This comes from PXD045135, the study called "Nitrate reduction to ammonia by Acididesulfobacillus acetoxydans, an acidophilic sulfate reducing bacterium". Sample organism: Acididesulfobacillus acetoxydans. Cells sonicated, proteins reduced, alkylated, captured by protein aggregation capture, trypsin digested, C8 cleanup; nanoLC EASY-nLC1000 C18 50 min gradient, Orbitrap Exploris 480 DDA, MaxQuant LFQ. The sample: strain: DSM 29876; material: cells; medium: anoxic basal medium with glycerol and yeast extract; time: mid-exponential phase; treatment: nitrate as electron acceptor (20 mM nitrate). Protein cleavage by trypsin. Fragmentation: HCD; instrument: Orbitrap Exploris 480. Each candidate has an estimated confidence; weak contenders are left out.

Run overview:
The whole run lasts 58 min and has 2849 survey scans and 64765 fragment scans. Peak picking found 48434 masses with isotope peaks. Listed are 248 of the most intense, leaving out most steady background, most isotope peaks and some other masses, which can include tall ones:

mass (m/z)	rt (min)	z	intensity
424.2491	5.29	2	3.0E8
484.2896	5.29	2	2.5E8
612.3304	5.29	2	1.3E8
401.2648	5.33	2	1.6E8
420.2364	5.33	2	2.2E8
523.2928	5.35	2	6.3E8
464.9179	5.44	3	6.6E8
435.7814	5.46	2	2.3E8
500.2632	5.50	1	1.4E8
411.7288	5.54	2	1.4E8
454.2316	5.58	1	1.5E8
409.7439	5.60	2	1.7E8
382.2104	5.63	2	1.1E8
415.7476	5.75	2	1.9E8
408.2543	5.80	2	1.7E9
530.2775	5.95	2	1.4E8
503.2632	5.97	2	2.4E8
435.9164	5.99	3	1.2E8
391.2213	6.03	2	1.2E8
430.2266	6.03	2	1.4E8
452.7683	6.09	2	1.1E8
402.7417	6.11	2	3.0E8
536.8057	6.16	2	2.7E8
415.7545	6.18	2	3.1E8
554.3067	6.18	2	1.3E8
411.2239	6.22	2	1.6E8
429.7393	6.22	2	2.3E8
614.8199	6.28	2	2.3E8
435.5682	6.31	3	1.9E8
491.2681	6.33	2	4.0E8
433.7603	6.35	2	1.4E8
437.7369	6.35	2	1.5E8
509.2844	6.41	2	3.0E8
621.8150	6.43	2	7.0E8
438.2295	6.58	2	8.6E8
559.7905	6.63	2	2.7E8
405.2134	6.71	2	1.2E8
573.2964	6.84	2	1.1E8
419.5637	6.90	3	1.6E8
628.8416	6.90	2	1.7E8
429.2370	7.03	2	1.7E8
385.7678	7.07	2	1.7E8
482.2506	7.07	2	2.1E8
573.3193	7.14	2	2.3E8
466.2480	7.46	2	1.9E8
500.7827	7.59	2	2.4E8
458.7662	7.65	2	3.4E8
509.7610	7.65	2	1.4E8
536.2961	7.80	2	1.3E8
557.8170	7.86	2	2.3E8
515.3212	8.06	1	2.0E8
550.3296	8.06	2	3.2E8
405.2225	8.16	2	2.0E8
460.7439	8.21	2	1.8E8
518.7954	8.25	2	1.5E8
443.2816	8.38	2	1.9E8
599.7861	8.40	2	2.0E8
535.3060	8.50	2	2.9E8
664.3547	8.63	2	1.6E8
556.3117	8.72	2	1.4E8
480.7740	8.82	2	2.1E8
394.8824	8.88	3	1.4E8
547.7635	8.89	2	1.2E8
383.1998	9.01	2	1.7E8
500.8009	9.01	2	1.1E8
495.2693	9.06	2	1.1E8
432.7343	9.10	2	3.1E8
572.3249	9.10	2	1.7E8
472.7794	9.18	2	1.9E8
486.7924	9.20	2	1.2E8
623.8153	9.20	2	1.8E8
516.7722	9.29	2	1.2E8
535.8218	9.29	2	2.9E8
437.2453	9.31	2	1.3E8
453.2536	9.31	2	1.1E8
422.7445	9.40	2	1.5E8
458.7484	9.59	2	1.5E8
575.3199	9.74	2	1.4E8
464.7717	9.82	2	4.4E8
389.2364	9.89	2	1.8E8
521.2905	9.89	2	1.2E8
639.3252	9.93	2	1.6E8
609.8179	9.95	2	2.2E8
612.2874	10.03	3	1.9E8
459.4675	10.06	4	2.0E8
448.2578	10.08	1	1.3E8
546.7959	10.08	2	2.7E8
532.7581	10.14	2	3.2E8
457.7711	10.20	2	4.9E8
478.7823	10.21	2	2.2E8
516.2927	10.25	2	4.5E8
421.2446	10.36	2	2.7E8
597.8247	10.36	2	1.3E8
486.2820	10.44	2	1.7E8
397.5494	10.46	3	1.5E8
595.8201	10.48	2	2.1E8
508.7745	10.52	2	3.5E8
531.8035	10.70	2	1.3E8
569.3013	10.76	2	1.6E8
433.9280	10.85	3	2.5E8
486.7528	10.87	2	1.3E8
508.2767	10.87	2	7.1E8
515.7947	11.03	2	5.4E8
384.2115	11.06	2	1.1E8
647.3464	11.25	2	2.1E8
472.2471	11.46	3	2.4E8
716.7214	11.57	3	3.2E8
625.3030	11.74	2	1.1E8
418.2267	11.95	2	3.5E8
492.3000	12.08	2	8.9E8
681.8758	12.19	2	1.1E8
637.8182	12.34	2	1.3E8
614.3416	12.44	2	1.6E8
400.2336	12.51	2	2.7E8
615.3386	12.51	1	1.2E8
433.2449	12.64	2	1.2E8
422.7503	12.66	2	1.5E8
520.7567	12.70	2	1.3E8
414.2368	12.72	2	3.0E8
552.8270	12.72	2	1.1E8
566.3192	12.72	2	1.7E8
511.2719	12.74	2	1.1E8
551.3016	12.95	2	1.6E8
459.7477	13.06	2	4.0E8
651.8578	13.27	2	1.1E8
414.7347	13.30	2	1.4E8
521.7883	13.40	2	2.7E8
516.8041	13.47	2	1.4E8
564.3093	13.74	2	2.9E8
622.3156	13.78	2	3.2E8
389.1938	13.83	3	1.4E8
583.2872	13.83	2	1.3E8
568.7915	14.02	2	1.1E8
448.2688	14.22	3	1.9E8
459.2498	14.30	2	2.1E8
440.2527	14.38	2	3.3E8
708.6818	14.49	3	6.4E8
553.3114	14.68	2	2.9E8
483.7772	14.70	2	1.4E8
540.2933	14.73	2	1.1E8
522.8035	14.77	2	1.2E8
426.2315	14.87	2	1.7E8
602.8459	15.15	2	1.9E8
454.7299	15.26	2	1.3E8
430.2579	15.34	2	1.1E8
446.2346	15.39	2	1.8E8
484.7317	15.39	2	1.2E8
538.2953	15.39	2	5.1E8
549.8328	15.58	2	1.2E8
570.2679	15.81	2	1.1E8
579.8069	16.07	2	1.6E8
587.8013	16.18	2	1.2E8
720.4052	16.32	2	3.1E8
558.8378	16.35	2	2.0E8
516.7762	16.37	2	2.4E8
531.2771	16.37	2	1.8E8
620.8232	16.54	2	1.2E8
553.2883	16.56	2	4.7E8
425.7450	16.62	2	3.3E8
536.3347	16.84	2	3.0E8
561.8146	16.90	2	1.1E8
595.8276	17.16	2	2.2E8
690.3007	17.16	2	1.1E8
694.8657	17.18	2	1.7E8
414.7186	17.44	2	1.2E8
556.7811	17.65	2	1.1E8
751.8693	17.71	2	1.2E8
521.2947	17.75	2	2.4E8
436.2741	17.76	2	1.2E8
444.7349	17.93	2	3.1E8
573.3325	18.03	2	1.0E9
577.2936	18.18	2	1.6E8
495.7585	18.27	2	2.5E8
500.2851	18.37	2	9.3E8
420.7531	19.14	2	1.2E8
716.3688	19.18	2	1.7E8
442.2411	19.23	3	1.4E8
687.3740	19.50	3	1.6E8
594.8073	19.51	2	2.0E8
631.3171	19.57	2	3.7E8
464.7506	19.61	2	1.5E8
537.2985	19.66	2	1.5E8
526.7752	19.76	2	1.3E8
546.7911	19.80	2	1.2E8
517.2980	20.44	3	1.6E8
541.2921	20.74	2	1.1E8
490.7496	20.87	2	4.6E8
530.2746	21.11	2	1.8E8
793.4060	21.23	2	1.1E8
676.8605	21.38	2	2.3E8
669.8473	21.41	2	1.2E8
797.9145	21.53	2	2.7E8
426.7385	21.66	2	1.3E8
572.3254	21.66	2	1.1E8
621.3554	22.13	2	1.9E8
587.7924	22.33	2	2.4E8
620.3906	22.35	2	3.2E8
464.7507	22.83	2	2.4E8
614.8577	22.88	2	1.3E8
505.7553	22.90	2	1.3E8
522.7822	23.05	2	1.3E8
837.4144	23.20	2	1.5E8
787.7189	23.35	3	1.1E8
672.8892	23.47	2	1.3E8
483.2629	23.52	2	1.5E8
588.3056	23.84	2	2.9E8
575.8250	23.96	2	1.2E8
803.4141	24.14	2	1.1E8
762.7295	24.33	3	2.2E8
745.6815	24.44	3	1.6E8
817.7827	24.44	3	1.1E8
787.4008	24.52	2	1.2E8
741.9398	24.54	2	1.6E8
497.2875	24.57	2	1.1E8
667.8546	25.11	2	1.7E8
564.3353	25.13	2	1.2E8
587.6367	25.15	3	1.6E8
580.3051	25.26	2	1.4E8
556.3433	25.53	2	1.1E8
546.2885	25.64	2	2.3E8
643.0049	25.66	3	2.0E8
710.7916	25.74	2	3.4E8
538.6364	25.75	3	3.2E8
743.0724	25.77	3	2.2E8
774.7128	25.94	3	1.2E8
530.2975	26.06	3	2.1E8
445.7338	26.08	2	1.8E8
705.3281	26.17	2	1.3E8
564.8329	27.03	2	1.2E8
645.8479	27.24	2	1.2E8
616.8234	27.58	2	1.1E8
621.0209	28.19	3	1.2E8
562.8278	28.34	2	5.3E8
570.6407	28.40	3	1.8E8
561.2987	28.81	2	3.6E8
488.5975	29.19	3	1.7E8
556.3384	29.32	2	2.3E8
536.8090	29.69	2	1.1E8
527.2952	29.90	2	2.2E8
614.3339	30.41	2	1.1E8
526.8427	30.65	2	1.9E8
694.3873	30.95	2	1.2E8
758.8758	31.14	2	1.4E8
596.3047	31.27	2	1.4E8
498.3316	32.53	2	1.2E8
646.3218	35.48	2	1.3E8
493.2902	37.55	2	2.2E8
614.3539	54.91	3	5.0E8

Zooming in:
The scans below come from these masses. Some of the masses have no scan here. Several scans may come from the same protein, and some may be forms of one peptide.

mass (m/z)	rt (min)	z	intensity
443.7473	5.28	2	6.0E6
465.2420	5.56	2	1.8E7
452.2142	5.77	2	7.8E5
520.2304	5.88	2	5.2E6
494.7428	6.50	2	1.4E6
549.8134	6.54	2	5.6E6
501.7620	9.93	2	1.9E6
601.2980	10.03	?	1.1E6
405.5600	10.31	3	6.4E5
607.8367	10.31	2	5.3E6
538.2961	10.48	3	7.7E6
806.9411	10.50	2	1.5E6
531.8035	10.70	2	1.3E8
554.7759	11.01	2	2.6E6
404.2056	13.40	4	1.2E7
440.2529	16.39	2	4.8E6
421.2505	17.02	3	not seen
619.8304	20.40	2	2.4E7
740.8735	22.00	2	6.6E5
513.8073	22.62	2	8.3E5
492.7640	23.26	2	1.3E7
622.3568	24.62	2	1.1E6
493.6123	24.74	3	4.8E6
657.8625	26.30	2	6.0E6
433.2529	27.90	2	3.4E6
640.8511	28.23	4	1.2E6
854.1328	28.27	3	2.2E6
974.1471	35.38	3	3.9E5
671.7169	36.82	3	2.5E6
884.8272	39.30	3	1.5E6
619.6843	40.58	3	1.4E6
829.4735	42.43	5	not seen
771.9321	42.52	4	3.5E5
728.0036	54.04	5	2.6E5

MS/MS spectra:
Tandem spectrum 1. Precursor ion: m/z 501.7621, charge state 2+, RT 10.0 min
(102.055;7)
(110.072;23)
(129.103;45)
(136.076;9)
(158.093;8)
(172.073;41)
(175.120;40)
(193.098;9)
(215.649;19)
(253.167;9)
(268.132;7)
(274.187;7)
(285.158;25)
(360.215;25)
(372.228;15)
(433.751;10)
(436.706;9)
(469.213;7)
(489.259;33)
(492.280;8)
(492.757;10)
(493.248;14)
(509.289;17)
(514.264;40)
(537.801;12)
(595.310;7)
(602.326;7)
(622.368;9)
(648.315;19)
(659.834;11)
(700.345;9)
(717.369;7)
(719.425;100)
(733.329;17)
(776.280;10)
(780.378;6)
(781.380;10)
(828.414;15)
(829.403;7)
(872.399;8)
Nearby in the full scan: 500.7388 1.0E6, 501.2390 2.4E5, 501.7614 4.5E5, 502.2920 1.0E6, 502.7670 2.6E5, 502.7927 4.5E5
Interpreted peaks:
175.120 y1 +R
489.259 y3 +WQ
733.329 y5 +ED
514.264 b4
700.345 b5 +W
158.093 y1-NH3
872.399 y6-NH3
436.706 y6-NH3++
253.167 b2-NH3
492.757 precursor-H2O++
493.248 precursor-NH3++
102.055 immonium E
Suggested sequence: LREDWQR
Match confidence: 95%
Likely co-fragmented peptide: NGLPLHGPAK [z=2] - b2 172.073, b3 285.158, y4 372.228, y5 509.289, y6 622.368, y7 719.425

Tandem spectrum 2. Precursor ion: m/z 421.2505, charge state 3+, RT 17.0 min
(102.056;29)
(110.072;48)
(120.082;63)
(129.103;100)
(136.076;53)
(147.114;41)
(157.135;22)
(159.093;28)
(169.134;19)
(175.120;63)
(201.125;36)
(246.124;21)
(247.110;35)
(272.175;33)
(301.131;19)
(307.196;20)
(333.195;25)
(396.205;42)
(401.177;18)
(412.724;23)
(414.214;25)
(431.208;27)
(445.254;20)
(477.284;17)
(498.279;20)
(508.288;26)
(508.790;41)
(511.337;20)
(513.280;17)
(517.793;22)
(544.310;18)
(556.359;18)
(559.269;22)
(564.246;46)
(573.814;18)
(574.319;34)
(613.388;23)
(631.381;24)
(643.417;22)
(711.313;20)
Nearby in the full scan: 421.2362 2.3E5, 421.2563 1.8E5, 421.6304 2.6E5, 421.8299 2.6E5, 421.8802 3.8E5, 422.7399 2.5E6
Interpreted peaks: no ion series assigned
Suggested sequence: unidentified

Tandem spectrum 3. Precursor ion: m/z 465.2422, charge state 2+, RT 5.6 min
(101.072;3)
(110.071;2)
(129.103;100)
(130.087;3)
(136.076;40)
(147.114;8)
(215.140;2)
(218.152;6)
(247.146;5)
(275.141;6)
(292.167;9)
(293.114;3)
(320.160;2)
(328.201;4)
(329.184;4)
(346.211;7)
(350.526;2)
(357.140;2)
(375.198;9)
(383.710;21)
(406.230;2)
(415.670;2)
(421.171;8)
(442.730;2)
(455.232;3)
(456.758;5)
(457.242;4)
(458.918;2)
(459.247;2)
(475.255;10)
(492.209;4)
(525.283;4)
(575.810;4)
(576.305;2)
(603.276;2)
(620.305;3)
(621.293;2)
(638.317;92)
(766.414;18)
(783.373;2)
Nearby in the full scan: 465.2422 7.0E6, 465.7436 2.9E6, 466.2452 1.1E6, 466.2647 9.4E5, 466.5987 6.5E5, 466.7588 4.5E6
Interpreted peaks:
147.114 y1 +K
218.152 y2 +A
346.211 y3 +Q
475.255 y4 +E
638.317 y5 +Y
766.414 y6 +K
383.710 y6++
292.167 b2 +YK
455.232 b3 +Y
783.373 b6 +EQA
129.103 y1-H2O
130.087 y1-NH3
328.201 y3-H2O
329.184 y3-NH3
457.242 y4-H2O
620.305 y5-H2O
621.293 y5-NH3
375.198 y6-NH3++
275.141 b2-NH3
293.114 YE internal
421.171 YEQ internal
492.209 YEQA internal
101.072 immonium Q
136.076 immonium Y
Suggested sequence: YKYEQAK
Match confidence: 99%

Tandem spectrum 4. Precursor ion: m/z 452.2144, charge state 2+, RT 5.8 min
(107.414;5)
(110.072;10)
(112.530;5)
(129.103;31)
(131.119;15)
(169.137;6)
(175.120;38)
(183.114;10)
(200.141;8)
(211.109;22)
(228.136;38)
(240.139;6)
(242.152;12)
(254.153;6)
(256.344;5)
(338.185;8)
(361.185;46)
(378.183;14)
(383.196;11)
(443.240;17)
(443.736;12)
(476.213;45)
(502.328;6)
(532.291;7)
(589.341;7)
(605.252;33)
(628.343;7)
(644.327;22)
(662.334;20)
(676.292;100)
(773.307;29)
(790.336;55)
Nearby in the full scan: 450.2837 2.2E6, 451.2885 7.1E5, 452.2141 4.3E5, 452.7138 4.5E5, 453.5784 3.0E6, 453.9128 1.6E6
Interpreted peaks:
175.120 y1 +R
361.185 y3 +GE
476.213 y4 +D
605.252 y5 +E
676.292 y6 +A
790.336 y7 +N
228.136 b2 +LN
773.307 y7-NH3
211.109 b2-NH3
200.141 a2
Suggested sequence: LNAEDGER
Match confidence: 99%

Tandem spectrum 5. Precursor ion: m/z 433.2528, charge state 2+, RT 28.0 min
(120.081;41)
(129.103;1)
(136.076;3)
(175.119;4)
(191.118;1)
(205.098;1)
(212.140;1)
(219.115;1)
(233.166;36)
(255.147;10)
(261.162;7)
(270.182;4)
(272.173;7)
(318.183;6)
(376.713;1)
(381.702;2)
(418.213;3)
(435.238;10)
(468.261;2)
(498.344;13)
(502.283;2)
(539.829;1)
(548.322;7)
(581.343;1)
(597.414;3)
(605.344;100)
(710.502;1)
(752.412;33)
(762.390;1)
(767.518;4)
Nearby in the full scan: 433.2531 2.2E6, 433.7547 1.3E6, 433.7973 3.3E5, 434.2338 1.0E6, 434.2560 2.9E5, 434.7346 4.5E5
Interpreted peaks:
175.119 y1 +R
272.173 y2 +P
435.238 y3 +Y
548.322 y4 +L
605.344 y5 +G
752.412 y6 +F
376.713 y6++
261.162 b2 +LF
318.183 b3 +G
255.147 y2-NH3
418.213 y3-NH3
233.166 a2
205.098 FG internal
120.081 immonium F
136.076 immonium Y
Suggested sequence: LFGLYPR
Match confidence: 99%
Likely co-fragmented peptide: VGLVPILR [z=2] - b3 270.182, y4 498.344, y5 597.414, y7 767.518

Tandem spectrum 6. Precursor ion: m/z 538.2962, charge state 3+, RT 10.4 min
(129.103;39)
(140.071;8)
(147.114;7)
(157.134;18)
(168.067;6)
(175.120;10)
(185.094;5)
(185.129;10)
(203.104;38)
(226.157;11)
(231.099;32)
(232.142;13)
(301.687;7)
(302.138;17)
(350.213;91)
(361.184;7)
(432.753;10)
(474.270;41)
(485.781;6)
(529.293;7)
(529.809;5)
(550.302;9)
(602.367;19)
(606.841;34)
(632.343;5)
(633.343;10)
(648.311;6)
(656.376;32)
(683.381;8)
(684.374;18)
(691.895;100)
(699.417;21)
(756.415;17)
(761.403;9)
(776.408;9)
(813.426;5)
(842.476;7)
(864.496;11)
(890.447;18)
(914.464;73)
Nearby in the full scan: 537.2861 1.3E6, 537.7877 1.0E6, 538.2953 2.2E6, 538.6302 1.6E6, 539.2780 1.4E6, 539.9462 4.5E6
Interpreted peaks:
175.120 y1 +R
232.142 y2 +G
361.184 y3 +E
474.270 y4 +L
602.367 y5 +K
301.687 y5++
699.417 y6 +P
350.213 y6++
485.781 y8++ +RD
550.302 y9++ +E
606.841 y10++ +I
656.376 y11++ +V
691.895 y12++ +A
756.415 y13++ +E
231.099 b2 +TE
302.138 b3 +A
914.464 b8
683.381 y12-NH3++
203.104 a2
226.157 PK internal
Suggested sequence: TEAVIERDPKLEGR
Match confidence: 99%

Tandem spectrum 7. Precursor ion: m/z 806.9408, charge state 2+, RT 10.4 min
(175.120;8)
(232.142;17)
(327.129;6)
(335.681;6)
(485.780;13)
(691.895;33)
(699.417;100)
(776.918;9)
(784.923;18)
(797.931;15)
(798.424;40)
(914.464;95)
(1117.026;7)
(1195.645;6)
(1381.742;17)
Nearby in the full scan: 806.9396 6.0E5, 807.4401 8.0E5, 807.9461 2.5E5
Same neutral mass as scan 6, in a different charge state and at about the same time. Recurring here: scan 6's b8, y1, y2, y6, y8++ and y12++.
Interpreted peaks:
175.120 y1 +R
232.142 y2 +G
699.417 y6
485.780 y8++ +RD
691.895 y12++
914.464 b8
1381.742 b12
1195.645 y10-NH3
797.931 precursor-H2O++
798.424 precursor-NH3++
Suggested sequence: TEAVIERDPKLEGR
Match confidence: 90%

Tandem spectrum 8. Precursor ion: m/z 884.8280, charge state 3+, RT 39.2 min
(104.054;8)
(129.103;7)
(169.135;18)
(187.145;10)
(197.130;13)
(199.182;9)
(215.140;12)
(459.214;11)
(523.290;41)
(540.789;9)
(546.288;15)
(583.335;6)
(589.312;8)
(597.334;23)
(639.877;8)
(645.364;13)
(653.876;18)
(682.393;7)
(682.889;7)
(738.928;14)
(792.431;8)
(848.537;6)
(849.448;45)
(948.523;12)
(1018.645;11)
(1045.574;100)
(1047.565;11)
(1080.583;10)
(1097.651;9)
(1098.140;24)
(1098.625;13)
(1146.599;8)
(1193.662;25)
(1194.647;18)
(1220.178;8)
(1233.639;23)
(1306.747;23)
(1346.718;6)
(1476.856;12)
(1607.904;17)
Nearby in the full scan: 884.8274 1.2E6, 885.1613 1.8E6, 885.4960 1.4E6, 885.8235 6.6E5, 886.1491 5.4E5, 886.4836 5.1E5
Interpreted peaks:
546.288 y6
645.364 y7 +V
792.431 y8 +F
849.448 y9 +G
948.523 y10 +V
1045.574 y11 +P
523.290 y11++
1233.639 y13 +GM
1346.718 y14 +I
1097.651 y22++
215.140 b2 +LT
459.214 b4 +ED
1080.583 b10
540.789 b10++
1193.662 b11 +L
597.334 b11++
1306.747 b12 +I
653.876 b12++
1476.856 b14 +IG
738.928 b14++
1607.904 b15 +M
129.103 y1-H2O
197.130 b2-H2O
187.145 a2
104.054 immonium M
Suggested sequence: LTEDPSLRPALIIGMPVGFVGAAEAK
Match confidence: 99%

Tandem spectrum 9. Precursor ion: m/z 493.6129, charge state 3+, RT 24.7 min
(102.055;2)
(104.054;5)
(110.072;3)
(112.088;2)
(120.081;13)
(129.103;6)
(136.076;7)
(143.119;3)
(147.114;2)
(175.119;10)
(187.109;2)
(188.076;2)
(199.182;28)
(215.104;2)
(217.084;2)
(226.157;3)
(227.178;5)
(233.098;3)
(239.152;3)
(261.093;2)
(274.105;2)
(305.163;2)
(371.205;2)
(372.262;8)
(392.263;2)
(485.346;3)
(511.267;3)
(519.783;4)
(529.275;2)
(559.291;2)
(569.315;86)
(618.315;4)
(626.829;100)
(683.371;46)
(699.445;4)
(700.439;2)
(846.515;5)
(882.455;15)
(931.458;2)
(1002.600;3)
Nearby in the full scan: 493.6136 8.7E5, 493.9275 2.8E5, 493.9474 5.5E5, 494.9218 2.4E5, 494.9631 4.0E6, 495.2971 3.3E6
Interpreted peaks:
175.119 y1 +R
882.455 y8
519.783 y9++ +R
569.315 y10++ +V
626.829 y11++ +D
683.371 y12++ +L
227.178 b2 +LL
305.163 y2-NH3
511.267 y9-NH3++
618.315 y11-NH3++
199.182 a2
187.109 DV-CO internal
215.104 DV internal
371.205 DVR internal
112.088 immonium R-NH3
120.081 immonium F
136.076 immonium Y
Suggested sequence: LLDVRPSGGYVFR
Match confidence: 99%
Likely co-fragmented peptide: MESEGVFDVLPKK [z=3] - y1 147.114, b2 261.093, y3 372.262, y4 485.346, y6 699.445, y7 846.515, y9 1002.600

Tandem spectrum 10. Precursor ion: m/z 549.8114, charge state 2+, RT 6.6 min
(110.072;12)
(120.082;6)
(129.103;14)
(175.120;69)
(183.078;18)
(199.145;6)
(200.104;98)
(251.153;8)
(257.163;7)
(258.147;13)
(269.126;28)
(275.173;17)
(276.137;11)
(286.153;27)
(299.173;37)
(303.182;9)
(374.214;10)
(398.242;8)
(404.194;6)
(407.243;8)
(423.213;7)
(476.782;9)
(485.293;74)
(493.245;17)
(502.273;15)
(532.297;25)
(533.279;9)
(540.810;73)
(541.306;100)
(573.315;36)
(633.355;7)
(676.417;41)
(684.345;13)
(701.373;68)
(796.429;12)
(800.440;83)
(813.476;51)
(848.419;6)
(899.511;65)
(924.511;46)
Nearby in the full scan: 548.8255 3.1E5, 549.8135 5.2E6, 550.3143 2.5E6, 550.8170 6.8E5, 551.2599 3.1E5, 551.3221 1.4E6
Interpreted peaks:
175.120 y1 +R
303.182 y3 +AG
374.214 y4 +A
502.273 y5 +Q
573.315 y6 +A
701.373 y7 +Q
800.440 y8 +V
899.511 y9 +V
200.104 b2 +AQ
299.173 b3 +V
398.242 b4 +V
796.429 b8
286.153 y3-NH3
684.345 y7-NH3
183.078 b2-NH3
199.145 VV internal
Suggested sequence: AQVVQAQAAGR
Match confidence: 99%
Likely co-fragmented peptide: ERHPIYKR [z=2] - b3 423.213, y5 676.417, y6 813.476, b7 924.511

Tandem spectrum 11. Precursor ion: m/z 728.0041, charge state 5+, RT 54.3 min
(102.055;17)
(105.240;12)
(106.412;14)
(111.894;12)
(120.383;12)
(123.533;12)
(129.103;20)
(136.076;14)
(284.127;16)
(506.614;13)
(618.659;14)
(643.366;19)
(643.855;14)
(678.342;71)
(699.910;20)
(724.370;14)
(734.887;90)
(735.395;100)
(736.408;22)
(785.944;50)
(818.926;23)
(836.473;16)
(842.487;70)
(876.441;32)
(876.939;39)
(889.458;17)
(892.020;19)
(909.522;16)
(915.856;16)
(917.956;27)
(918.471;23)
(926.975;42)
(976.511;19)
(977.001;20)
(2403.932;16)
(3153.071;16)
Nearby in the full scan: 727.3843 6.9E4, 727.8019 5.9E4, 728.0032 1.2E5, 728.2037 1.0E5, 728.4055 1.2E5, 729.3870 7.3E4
Interpreted peaks:
909.522 y8
926.975 y18++
976.511 y19++ +V
785.944 b15++
842.487 b16++ +I
892.020 b17++ +V
129.103 y1-H2O
889.458 y17-H2O++
917.956 y18-H2O++
Suggested sequence: LVSRITGVPVPDHKAIVGANAFMHASGIHQDGVLK picked at isotope +1
Match confidence: 55%
Not ruled out: other [45%]

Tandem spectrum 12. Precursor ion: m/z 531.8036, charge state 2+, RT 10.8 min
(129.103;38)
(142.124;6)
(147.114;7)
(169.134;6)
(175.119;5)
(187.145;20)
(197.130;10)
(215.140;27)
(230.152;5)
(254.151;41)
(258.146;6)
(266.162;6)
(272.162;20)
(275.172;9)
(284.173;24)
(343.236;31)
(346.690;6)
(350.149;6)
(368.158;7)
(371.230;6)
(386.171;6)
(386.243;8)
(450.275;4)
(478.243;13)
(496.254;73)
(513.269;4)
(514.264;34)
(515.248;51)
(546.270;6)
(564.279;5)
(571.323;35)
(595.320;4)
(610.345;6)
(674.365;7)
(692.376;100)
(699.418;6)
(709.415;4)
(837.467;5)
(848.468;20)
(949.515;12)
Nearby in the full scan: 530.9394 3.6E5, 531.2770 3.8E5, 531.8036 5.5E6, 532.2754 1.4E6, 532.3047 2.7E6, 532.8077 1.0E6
Interpreted peaks:
147.114 y1 +K
284.173 y2 +H
496.254 y4 +PD
595.320 y5 +V
692.376 y6 +P
346.690 y6++
848.468 y8 +GV
949.515 y9 +T
215.140 b2 +IT
272.162 b3 +G
371.230 b4 +V
129.103 y1-H2O
266.162 y2-H2O
478.243 y4-H2O
674.365 y6-H2O
197.130 b2-H2O
254.151 b3-H2O
450.275 b5-H2O
187.145 a2
343.236 a4
258.146 TGV internal
350.149 PDH internal
546.270 PVPDH internal
Suggested sequence: ITGVPVPDHK
Match confidence: 99%

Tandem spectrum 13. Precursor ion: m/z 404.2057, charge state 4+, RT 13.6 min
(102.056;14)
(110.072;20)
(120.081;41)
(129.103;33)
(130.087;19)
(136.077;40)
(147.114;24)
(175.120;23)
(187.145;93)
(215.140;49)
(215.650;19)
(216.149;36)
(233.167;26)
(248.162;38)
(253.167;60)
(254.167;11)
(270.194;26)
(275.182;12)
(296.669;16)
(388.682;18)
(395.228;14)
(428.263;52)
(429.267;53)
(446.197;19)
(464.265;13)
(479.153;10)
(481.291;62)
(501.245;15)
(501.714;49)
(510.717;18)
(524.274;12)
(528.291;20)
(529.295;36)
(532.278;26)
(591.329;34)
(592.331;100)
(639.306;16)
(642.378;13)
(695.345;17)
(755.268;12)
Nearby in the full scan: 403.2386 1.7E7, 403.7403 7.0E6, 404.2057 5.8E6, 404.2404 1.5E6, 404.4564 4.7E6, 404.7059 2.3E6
Interpreted peaks:
147.114 y1 +K
248.162 y2 +T
524.274 y4 +FE
639.306 y5 +D
388.682 y6++ +H
446.197 y7++ +D
510.717 y8++ +E
270.194 b2 +LR
481.291 b4 +PN
129.103 y1-H2O
130.087 y1-NH3
501.714 y8-H2O++
253.167 b2-NH3
175.120 b3-H2O++
464.265 b4-NH3
102.056 immonium E
110.072 immonium H
120.081 immonium F
Suggested sequence: LRPNIEDHDFETK
Match confidence: 99%

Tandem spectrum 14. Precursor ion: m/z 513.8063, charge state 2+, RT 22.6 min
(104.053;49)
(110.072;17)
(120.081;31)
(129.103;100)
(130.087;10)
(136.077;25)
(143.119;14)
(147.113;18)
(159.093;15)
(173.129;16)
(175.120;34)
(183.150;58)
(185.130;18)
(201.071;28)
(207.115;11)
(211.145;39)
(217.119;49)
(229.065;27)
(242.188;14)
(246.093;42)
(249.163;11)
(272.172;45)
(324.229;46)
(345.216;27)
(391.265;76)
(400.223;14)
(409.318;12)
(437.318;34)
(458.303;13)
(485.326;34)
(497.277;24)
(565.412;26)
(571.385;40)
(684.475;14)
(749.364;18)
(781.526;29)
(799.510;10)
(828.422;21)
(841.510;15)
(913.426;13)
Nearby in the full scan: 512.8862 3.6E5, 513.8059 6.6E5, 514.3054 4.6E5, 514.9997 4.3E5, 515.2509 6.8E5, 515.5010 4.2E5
Interpreted peaks:
217.119 y2 +PT
345.216 y3 +K
458.303 y4 +L
571.385 y5 +L
684.475 y6 +I
781.526 y7 +P
391.265 y7++
246.093 b2 +MN
229.065 b2-NH3
324.229 PIL internal
437.318 PILL internal
565.412 PILLK internal
104.053 immonium M
Suggested sequence: MNPILLKPT
Match confidence: 99%

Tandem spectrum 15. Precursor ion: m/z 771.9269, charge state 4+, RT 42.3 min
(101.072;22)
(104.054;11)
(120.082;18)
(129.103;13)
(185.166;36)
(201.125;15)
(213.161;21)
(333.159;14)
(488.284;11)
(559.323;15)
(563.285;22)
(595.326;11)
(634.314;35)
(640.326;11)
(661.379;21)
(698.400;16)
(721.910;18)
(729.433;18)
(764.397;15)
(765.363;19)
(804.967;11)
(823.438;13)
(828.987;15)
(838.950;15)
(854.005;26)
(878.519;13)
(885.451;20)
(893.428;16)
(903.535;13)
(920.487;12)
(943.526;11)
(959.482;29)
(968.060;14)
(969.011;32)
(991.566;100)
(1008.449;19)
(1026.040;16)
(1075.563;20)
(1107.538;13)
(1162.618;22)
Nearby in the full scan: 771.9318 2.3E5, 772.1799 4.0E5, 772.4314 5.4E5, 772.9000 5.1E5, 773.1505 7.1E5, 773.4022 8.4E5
Interpreted peaks:
488.284 y4
559.323 y5 +A
729.433 y7 +GL
854.005 y17++
903.535 y18++ +V
968.060 y19++ +E
Suggested sequence: LIHTSGDPSLEEVVALRPEAVAAGLAALER
Match confidence: 60%
Not ruled out: other [40%]

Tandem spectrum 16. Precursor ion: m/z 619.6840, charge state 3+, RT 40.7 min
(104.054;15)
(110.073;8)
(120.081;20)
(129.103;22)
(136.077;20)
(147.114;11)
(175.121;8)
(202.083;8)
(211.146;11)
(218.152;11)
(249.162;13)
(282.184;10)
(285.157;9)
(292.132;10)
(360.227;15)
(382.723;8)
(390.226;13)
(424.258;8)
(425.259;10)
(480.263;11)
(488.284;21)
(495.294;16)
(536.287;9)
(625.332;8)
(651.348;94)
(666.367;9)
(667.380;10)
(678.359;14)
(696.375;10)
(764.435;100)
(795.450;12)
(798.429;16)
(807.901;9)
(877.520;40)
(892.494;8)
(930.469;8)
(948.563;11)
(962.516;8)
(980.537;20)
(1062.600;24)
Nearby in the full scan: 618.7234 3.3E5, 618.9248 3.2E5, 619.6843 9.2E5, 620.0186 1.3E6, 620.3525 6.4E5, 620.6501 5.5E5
Interpreted peaks:
147.114 y1 +K
218.152 y2 +A
360.227 y4 +AA
488.284 y5 +Q
651.348 y6 +Y
764.435 y7 +I
382.723 y7++
877.520 y8 +L
948.563 y9 +A
1062.600 y10 +N
202.083 b3 +GGS
625.332 b8
696.375 b9 +A
795.450 b10 +V
980.537 b12 +NA
129.103 y1-H2O
536.287 b7-H2O
678.359 b9-H2O
962.516 b12-H2O
211.146 PL internal
282.184 PLA internal
285.157 AVN internal
292.132 YQ internal
424.258 PLAAA internal
495.294 PLAAAA internal
136.077 immonium Y
Suggested sequence: GGSPLAAAAVNALIYQAAAK
Match confidence: 99%

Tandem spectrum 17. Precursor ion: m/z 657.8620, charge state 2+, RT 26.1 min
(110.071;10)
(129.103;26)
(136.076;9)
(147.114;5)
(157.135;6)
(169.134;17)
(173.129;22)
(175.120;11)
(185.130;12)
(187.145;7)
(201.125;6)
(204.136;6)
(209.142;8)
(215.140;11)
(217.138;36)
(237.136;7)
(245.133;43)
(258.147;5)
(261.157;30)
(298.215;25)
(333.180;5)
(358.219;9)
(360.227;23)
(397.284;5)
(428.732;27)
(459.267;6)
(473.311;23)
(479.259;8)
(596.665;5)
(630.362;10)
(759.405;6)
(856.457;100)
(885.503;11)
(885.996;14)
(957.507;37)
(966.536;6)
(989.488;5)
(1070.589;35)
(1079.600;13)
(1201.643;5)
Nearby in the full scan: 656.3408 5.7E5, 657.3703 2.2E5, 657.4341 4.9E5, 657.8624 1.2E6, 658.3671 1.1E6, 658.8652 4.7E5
Interpreted peaks:
175.120 y1 +R
630.362 y5
759.405 y6 +E
856.457 y7 +P
428.732 y7++
957.507 y8 +T
479.259 y8++
1070.589 y9 +L
1201.643 y10 +M
245.133 b2 +LM
358.219 b3 +L
459.267 b4 +T
217.138 a2
187.145 LT-CO internal
215.140 LT internal
Suggested sequence: LMLTPEQVVER
Match confidence: 99%

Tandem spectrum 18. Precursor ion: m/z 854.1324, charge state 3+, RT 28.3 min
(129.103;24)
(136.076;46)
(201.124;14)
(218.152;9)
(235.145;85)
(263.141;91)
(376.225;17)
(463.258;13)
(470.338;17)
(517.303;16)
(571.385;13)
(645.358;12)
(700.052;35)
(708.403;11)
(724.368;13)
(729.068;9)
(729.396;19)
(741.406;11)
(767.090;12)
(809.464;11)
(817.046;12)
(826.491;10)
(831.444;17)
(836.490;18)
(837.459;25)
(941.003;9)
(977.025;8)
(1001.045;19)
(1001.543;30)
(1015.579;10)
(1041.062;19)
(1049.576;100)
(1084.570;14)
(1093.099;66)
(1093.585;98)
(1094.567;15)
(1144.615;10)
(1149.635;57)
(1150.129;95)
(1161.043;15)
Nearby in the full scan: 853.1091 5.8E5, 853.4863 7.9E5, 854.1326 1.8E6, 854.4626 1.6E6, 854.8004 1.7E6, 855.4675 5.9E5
Interpreted peaks:
218.152 y2 +AK
517.303 y5 +GLE
645.358 y6 +Q
831.444 y7 +W
1015.579 y9 +AL
1144.615 y10 +E
1001.045 y18++
1049.576 y19++ +P
1093.099 y20++ +S
729.068 y20+++
1149.635 y21++ +I
263.141 b2 +YV
376.225 b3 +I
463.258 b4 +S
129.103 y1-H2O
201.124 y2-NH3
1041.062 y19-NH3++
1084.570 y20-NH3++
235.145 a2
136.076 immonium Y
729.396 y20+++ M+1
1001.543 y18++ M+1
1150.129 y21++ M+1
Suggested sequence: YVISPPLRPAGHQEALWQGLEAK
Match confidence: 90%

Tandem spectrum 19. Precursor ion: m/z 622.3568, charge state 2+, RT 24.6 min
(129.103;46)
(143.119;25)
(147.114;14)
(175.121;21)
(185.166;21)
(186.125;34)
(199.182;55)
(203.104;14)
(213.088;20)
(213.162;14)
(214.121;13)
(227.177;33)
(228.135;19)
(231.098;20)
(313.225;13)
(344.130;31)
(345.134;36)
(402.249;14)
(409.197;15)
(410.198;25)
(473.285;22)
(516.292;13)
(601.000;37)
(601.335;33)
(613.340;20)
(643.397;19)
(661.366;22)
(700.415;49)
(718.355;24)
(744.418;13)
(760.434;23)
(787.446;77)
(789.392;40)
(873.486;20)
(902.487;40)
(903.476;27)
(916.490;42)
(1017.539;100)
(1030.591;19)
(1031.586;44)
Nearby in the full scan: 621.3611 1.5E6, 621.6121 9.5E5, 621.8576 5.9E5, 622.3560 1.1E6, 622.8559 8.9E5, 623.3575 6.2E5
Interpreted peaks:
175.121 y1 +R
402.249 y4 +GLG
473.285 y5 +A
643.397 y7 +GL
700.415 y8 +G
787.446 y9 +S
916.490 y10 +E
1017.539 y11 +T
227.177 b2 +LL
199.182 a2
228.135 GGL internal
Suggested sequence: LLTESGGLAGLGR
Match confidence: 99%

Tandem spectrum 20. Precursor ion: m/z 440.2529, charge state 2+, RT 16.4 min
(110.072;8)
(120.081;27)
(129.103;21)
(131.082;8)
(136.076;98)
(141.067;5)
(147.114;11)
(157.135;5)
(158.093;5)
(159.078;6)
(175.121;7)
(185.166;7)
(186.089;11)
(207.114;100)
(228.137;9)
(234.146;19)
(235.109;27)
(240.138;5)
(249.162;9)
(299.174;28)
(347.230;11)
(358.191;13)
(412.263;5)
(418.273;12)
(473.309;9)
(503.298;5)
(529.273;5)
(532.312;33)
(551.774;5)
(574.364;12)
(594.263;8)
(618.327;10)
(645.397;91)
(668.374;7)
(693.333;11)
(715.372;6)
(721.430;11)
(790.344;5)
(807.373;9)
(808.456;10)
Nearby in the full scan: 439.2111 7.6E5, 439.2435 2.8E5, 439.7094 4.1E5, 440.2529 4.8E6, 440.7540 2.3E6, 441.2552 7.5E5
Interpreted peaks:
147.114 y1 +K
234.146 y2 +S
347.230 y3 +L
418.273 y4 +A
532.312 y5 +N
645.397 y6 +L
808.456 y7 +Y
235.109 b2 +AY
129.103 y1-H2O
207.114 a2
158.093 NA-CO internal
186.089 NA internal
228.137 LN internal
299.174 LNA internal
136.076 immonium Y
Suggested sequence: AYLNALSK
Match confidence: 99%

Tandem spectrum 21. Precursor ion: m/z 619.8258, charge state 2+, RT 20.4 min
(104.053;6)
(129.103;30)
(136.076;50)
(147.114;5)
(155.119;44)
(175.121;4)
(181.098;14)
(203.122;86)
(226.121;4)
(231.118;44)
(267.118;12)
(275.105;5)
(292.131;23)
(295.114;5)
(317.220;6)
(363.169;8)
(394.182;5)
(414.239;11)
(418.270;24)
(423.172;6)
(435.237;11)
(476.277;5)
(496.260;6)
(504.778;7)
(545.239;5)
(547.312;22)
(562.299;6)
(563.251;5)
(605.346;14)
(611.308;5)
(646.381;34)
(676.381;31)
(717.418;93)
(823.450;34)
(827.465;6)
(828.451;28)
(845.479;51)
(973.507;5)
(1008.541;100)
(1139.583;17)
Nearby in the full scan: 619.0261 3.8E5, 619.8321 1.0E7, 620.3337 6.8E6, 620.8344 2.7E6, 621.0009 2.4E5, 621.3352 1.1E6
Interpreted peaks:
147.114 y1 +K
317.220 y3 +GL
418.270 y4 +T
547.312 y5 +E
646.381 y6 +V
717.418 y7 +A
845.479 y8 +Q
1008.541 y9 +Y
504.778 y9++
1139.583 y10 +M
231.118 b2 +VM
394.182 b3 +Y
129.103 y1-H2O
827.465 y8-H2O
828.451 y8-NH3
414.239 y8-H2O++
496.260 y9-NH3++
203.122 a2
267.118 MY-CO internal
292.131 YQ internal
295.114 MY internal
363.169 YQA internal
423.172 MYQ internal
104.053 immonium M
136.076 immonium Y
Suggested sequence: VMYQAVETGLK
Match confidence: 90%
Likely co-fragmented peptide: DGDKFAGIPYR [z=2] - y1 175.121, y3 435.237, b5 563.251, y5 605.346, y6 676.381, y7 823.450

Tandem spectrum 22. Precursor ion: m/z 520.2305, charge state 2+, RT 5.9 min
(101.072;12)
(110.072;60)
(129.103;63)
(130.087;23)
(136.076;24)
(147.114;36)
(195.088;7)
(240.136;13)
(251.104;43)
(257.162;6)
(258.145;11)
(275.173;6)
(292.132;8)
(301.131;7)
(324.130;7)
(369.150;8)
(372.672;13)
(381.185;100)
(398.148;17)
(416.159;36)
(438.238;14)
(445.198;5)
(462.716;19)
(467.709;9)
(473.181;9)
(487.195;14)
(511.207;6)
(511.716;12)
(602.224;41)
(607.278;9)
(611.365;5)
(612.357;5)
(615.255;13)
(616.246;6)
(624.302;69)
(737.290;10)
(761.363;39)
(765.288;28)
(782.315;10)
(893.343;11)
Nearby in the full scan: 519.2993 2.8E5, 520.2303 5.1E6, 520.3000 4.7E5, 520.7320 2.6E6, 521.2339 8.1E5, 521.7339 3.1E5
Interpreted peaks:
147.114 y1 +K
275.173 y2 +Q
438.238 y3 +Y
624.302 y5 +GE
761.363 y6 +H
381.185 y6++
462.716 y7++ +Y
416.159 b3 +DYH
473.181 b4 +G
602.224 b5 +E
765.288 b6 +Y
893.343 b7 +Q
129.103 y1-H2O
130.087 y1-NH3
257.162 y2-H2O
258.145 y2-NH3
607.278 y5-NH3
372.672 y6-NH3++
398.148 b3-H2O
251.104 a2
737.290 a6
511.716 precursor-NH3++
195.088 HG internal
292.132 YQ internal
301.131 YH internal
324.130 HGE internal
487.195 YHGE internal
101.072 immonium Q
110.072 immonium H
136.076 immonium Y
Suggested sequence: DYHGEYQK
Match confidence: 99%

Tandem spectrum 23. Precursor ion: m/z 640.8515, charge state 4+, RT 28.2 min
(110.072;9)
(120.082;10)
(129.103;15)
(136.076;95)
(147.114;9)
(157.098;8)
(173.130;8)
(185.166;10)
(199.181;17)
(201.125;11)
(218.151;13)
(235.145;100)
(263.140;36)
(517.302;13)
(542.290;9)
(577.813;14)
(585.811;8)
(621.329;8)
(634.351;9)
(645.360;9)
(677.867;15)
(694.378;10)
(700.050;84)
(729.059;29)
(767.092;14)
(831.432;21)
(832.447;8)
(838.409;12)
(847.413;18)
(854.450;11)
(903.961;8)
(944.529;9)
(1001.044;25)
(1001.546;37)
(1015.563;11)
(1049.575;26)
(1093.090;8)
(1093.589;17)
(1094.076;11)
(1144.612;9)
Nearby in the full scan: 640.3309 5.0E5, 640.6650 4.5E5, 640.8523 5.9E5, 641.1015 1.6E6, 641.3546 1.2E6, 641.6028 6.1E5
Same neutral mass as scan 18, in a different charge state and at about the same time. Shared peaks include that scan's y5, y6, y9, y10, y18++, y19++, y20++ and y20+++.
Interpreted peaks:
147.114 y1 +K
218.151 y2 +A
517.302 y5 +GLE
645.360 y6 +Q
944.529 y8 +LW
1015.563 y9 +A
1144.612 y10 +E
1001.044 y18++
1049.575 y19++ +P
700.050 y19+++
1093.090 y20++ +S
729.059 y20+++
263.140 b2 +YV
129.103 y1-H2O
201.125 y2-NH3
235.145 a2
110.072 immonium H
136.076 immonium Y
1001.546 y18++ M+1
1093.589 y20++ M+1
Suggested sequence: YVISPPLRPAGHQEALWQGLEAK
Match confidence: 99%

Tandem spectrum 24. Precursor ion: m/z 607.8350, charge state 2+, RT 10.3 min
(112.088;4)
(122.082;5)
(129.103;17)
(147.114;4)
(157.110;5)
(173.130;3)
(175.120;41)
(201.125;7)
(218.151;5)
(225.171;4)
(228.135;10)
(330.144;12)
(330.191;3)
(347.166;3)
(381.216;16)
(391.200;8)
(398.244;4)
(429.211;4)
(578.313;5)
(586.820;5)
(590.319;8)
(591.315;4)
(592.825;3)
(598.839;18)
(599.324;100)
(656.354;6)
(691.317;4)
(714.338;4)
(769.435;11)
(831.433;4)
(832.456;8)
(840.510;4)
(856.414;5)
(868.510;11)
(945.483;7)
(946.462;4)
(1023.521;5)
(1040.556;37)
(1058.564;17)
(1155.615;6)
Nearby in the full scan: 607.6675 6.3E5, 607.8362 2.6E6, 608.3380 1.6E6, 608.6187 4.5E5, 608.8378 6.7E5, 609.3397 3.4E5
Interpreted peaks:
175.120 y1 +R
347.166 y3 +GD
831.433 y8
945.483 y9 +N
1058.564 y10 +L
656.354 b6
769.435 b7 +L
868.510 b8 +V
1040.556 b10 +GD
157.110 y1-H2O
330.144 y3-NH3
429.211 y4-NH3
1023.521 b10-NH3
840.510 a8
598.839 precursor-H2O++
599.324 precursor-NH3++
173.130 SL-CO internal
201.125 SL internal
228.135 LN internal
112.088 immonium R-NH3
Suggested sequence: RLNGQSLVGDR
Match confidence: 99%

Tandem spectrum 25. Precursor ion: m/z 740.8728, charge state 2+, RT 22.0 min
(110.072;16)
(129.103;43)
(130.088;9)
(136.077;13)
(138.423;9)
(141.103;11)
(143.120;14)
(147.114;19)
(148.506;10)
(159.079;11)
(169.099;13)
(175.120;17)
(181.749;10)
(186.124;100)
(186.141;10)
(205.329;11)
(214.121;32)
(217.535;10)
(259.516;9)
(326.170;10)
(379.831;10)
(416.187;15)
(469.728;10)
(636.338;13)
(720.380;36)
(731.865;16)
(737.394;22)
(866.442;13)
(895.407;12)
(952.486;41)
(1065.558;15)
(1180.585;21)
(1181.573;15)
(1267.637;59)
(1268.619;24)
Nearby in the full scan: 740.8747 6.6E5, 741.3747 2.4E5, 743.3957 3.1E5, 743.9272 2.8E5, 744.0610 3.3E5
Interpreted peaks:
147.114 y1 +K
636.338 y6
737.394 y7 +T
952.486 y9 +SQ
1065.558 y10 +L
1180.585 y11 +D
1267.637 y12 +S
214.121 b2 +NV
416.187 b4 +SD
129.103 y1-H2O
130.088 y1-NH3
186.124 a2
731.865 precursor-H2O++
159.079 SA internal
Suggested sequence: NVSDLSQTSAMLSK
Match confidence: 99%

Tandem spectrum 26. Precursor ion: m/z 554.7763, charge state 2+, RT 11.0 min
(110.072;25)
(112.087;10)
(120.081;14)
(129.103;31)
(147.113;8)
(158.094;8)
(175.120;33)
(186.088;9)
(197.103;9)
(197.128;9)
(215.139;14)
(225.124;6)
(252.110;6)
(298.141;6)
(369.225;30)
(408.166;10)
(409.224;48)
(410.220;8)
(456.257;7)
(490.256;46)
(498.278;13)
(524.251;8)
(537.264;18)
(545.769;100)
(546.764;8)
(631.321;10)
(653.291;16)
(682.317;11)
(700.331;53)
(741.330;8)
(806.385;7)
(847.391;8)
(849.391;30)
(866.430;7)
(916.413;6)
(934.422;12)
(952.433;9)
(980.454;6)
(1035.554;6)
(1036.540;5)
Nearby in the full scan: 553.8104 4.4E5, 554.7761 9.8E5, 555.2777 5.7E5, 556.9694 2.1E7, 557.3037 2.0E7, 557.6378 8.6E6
Interpreted peaks:
175.120 y1 +R
409.224 y3 +FS
524.251 y4 +D
653.291 y5 +E
490.256 y8++ +LGR
456.257 b4
700.331 b6 +ED
847.391 b7 +F
934.422 b8 +S
158.094 y1-NH3
849.391 y7-NH3
225.124 b2-H2O
682.317 b6-H2O
916.413 b8-H2O
215.139 a2
545.769 precursor-H2O++
112.087 immonium R-NH3
120.081 immonium F
Suggested sequence: ELGREDFSR
Match confidence: 99%

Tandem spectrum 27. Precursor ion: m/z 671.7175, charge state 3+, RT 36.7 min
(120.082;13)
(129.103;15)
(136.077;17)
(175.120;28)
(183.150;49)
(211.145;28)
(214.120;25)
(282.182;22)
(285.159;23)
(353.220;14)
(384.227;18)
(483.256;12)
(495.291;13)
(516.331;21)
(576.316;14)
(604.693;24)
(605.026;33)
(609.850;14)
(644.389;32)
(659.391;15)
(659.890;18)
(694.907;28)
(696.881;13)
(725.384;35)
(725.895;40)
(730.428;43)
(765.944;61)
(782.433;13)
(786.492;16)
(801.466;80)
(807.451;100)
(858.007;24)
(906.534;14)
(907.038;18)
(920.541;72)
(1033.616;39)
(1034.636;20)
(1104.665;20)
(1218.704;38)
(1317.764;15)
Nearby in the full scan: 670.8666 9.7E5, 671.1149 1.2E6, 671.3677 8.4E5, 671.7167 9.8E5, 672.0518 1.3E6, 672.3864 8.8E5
Relative to scan 16, this peptide measures about 156.10 Da heavier. Shifted by that mass: that scan's y4 to 516.331 (y5 here), y5 to 644.389 (y6 here), y6 to 807.451 (y7 here), y7 to 920.541 (y8 here), y8 to 1033.616 (y9 here).
Interpreted peaks:
175.120 y1 +R
516.331 y5
644.389 y6 +Q
807.451 y7 +Y
920.541 y8 +I
1033.616 y9 +L
1104.665 y10 +A
1218.704 y11 +N
609.850 y11++
1317.764 y12 +V
659.391 y12++
694.907 y13++ +A
730.428 y14++ +A
765.944 y15++ +A
801.466 y16++ +A
858.007 y17++ +L
906.534 y18++ +P
604.693 y18+++
483.256 b6
183.150 PL-CO internal
211.145 PL internal
214.120 VN internal
282.182 PLA internal
285.159 AVN internal
353.220 PLAA internal
136.077 immonium Y
605.026 y18+++ M+1
659.890 y12++ M+1
907.038 y18++ M+1
Suggested sequence: GGSPLAAAAVNALIYQAAAKR
Match confidence: 99%

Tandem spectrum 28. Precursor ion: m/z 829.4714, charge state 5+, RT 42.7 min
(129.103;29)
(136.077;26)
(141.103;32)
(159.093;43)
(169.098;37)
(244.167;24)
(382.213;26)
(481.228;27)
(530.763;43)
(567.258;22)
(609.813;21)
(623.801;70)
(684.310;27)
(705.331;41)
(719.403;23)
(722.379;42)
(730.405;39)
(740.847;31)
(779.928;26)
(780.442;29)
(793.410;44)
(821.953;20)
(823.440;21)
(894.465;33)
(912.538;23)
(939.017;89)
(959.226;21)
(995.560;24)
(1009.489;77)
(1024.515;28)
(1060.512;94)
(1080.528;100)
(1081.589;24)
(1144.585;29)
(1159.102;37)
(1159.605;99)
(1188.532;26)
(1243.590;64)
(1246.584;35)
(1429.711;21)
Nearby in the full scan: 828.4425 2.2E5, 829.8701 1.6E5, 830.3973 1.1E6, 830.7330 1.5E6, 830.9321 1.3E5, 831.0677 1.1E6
Interpreted peaks:
1081.589 y9
939.017 y16++
995.560 y17++ +L
730.405 b13++
821.953 b15-NH3++
Suggested sequence: VVRDPLHLESALEVTPGLNILPLETEILPEKHTVQSR
Match confidence: 60%
Not ruled out: other [40%]
Likely co-fragmented peptide: IPENPHDSAVWYADTAAEFEVK [z=3] - y6 722.379, y7 793.410, y8 894.465, y9 1009.489, b10 1060.512, y10 1080.528, y11 1243.590

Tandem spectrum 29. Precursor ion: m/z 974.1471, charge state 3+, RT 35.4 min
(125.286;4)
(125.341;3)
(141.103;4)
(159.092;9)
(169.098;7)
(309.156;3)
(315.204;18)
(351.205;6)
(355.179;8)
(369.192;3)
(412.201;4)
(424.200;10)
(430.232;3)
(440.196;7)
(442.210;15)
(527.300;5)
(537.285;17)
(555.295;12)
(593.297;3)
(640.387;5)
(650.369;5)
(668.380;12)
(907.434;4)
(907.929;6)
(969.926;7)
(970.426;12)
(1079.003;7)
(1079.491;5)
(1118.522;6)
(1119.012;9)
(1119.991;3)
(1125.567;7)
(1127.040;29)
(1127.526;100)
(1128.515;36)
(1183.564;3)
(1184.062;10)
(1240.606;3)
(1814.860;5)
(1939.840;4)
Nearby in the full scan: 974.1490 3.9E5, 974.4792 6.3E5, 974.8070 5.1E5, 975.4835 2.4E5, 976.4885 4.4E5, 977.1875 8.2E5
Interpreted peaks:
907.434 y7
Suggested sequence: RQENPPLSGQEAMYLVLSSQMTDK(ac)R
Match confidence: 45%
Not ruled out: DLPDYAYIYALPYEYYEKYGVRR [10%]; other [45%]
Different peptides fit this precursor.

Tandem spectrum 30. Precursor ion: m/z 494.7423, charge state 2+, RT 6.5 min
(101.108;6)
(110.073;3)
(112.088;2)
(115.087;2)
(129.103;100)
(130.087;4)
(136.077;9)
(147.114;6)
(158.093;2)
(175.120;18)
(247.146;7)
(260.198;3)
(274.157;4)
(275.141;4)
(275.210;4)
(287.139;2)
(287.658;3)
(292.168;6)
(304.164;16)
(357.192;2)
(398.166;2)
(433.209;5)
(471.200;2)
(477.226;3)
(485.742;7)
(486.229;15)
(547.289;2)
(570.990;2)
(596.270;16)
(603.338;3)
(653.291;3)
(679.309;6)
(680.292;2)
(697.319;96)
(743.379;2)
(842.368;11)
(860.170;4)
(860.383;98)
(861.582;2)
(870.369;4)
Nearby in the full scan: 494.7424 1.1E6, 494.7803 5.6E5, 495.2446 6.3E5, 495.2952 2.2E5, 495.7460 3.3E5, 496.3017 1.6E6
Interpreted peaks:
175.120 y1 +R
304.164 y2 +E
433.209 y3 +E
596.270 y4 +Y
697.319 y5 +T
860.383 y6 +Y
292.168 b2 +KY
158.093 y1-NH3
287.139 y2-NH3
679.309 y5-H2O
680.292 y5-NH3
842.368 y6-H2O
274.157 b2-H2O
275.141 b2-NH3
101.108 a1
485.742 precursor-H2O++
486.229 precursor-NH3++
112.088 immonium R-NH3
136.077 immonium Y
Suggested sequence: KYTYEER
Match confidence: 99%

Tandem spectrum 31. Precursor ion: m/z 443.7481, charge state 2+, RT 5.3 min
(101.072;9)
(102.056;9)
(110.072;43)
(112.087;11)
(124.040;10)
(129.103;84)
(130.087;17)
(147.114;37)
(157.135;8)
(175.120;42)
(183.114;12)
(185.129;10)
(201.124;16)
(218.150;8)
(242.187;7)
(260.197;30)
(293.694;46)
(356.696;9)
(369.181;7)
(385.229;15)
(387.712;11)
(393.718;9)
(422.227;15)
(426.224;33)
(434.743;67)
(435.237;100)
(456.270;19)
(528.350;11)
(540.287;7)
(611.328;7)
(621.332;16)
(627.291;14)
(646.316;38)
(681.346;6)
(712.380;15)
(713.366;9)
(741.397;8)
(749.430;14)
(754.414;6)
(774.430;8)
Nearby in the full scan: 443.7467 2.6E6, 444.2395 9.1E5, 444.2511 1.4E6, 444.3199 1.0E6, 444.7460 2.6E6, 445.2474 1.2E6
Interpreted peaks:
147.114 y1 +K
260.197 y2 +I
621.332 y5 +TME
749.430 y6 +K
627.291 b5
129.103 y1-H2O
130.087 y1-NH3
242.187 y2-H2O
434.743 precursor-H2O++
435.237 precursor-NH3++
102.056 immonium E
110.072 immonium H
Suggested sequence: HKTMEIK
Match confidence: 95%

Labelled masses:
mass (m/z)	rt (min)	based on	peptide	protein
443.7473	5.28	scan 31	HKTMEIK	infC
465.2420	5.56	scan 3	YKYEQAK	infC
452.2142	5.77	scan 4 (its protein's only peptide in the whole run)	LNAEDGER	Uncharacterized protein (A0A8S0WRC4) (rests on one peptide)
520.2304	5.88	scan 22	DYHGEYQK	cobQ
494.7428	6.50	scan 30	KYTYEER	Fructose-like permease IIC component 2 (A0A8S0WLP1)
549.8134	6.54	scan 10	AQVVQAQAAGR	cobQ
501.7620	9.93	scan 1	LREDWQR	cobQ
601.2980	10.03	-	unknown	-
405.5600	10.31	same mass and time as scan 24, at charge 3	RLNGQSLVGDR	L-serine dehydratase (A0A8S0VY86)
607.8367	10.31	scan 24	RLNGQSLVGDR	L-serine dehydratase (A0A8S0VY86)
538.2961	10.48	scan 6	TEAVIERDPKLEGR	infC
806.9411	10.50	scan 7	TEAVIERDPKLEGR	infC
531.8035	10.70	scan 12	ITGVPVPDHK	leuA
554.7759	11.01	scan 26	ELGREDFSR	Amidohydrolase family (A0A8S0Y4I6)
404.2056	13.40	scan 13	LRPNIEDHDFETK	infC
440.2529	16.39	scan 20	AYLNALSK	leuA
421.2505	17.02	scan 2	unknown	-
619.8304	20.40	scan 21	VMYQAVETGLK	L-serine dehydratase (A0A8S0VY86)
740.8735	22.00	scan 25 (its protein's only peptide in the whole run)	NVSDLSQTSAMLSK	Uncharacterized protein (A0A8S0W4K9) (rests on one peptide)
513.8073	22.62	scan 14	MNPILLKPT	cobQ
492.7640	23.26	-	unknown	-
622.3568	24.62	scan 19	LLTESGGLAGLGR	RadC-like JAB domain protein (A0A8S0W632)
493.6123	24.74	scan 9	LLDVRPSGGYVFR	Amidohydrolase family (A0A8S0Y4I6)
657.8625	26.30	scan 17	LMLTPEQVVER	leuA
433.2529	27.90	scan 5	LFGLYPR	Amidohydrolase family (A0A8S0Y4I6)
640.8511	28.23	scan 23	YVISPPLRPAGHQEALWQGLEAK	Amidohydrolase family (A0A8S0Y4I6)
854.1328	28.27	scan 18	YVISPPLRPAGHQEALWQGLEAK	Amidohydrolase family (A0A8S0Y4I6)
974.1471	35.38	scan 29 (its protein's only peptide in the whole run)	RQENPPLSGQEAMYLVLSSQMTDK(ac)R (only a guess)	Benzoyl CoA reductase subunit (A0A8S0WFJ8), if the peptide is right (rests on one peptide)
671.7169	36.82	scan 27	GGSPLAAAAVNALIYQAAAKR	cobQ
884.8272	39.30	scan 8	LTEDPSLRPALIIGMPVGFVGAAEAK	cobQ
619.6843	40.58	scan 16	GGSPLAAAAVNALIYQAAAK	cobQ
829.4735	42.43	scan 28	VVRDPLHLESALEVTPGLNILPLETEILPEKHTVQSR (uncertain)	cobQ, if the peptide is right
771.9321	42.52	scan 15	LIHTSGDPSLEEVVALRPEAVAAGLAALER (uncertain)	cobQ, if the peptide is right
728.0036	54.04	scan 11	LVSRITGVPVPDHKAIVGANAFMHASGIHQDGVLK picked at isotope +1 (uncertain)	leuA, if the peptide is right

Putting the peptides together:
- Scans 1, 8, 10, 14, 16, 22 and 27: 7 peptides of Cobyric acid synthase (cobQ, A0A8S0W8L8). These scans cover residues 146-171, 190-210, 270-280, 286-294, 315-322 and 548-554 of its 731 residues. Scans 15 and 28 may belong here too.
- Scans 3, 6, 7, 13 and 31: 4 peptides of Translation initiation factor IF-3 (infC, A0A8S0XAJ7). These scans cover residues 50-56, 65-71, 75-87 and 131-144 of its 188 residues.
- Scans 5, 9, 18, 23 and 26: 4 peptides of Amidohydrolase family (DEACI_0287, A0A8S0Y4I6). These scans cover residues 285-307, 326-334, 375-381 and 443-455 of its 469 residues.
- Scans 12, 17 and 20: 3 peptides of 2-isopropylmalate synthase (leuA, A0A8S0XXB5). These scans cover residues 110-120, 275-284 and 489-496 of its 505 residues. Scan 11 may belong here too.
- Scans 21 and 24: 2 peptides of L-serine dehydratase (DEACI_0848, A0A8S0VY86). These scans cover residues 47-57 and 78-88 of its 287 residues.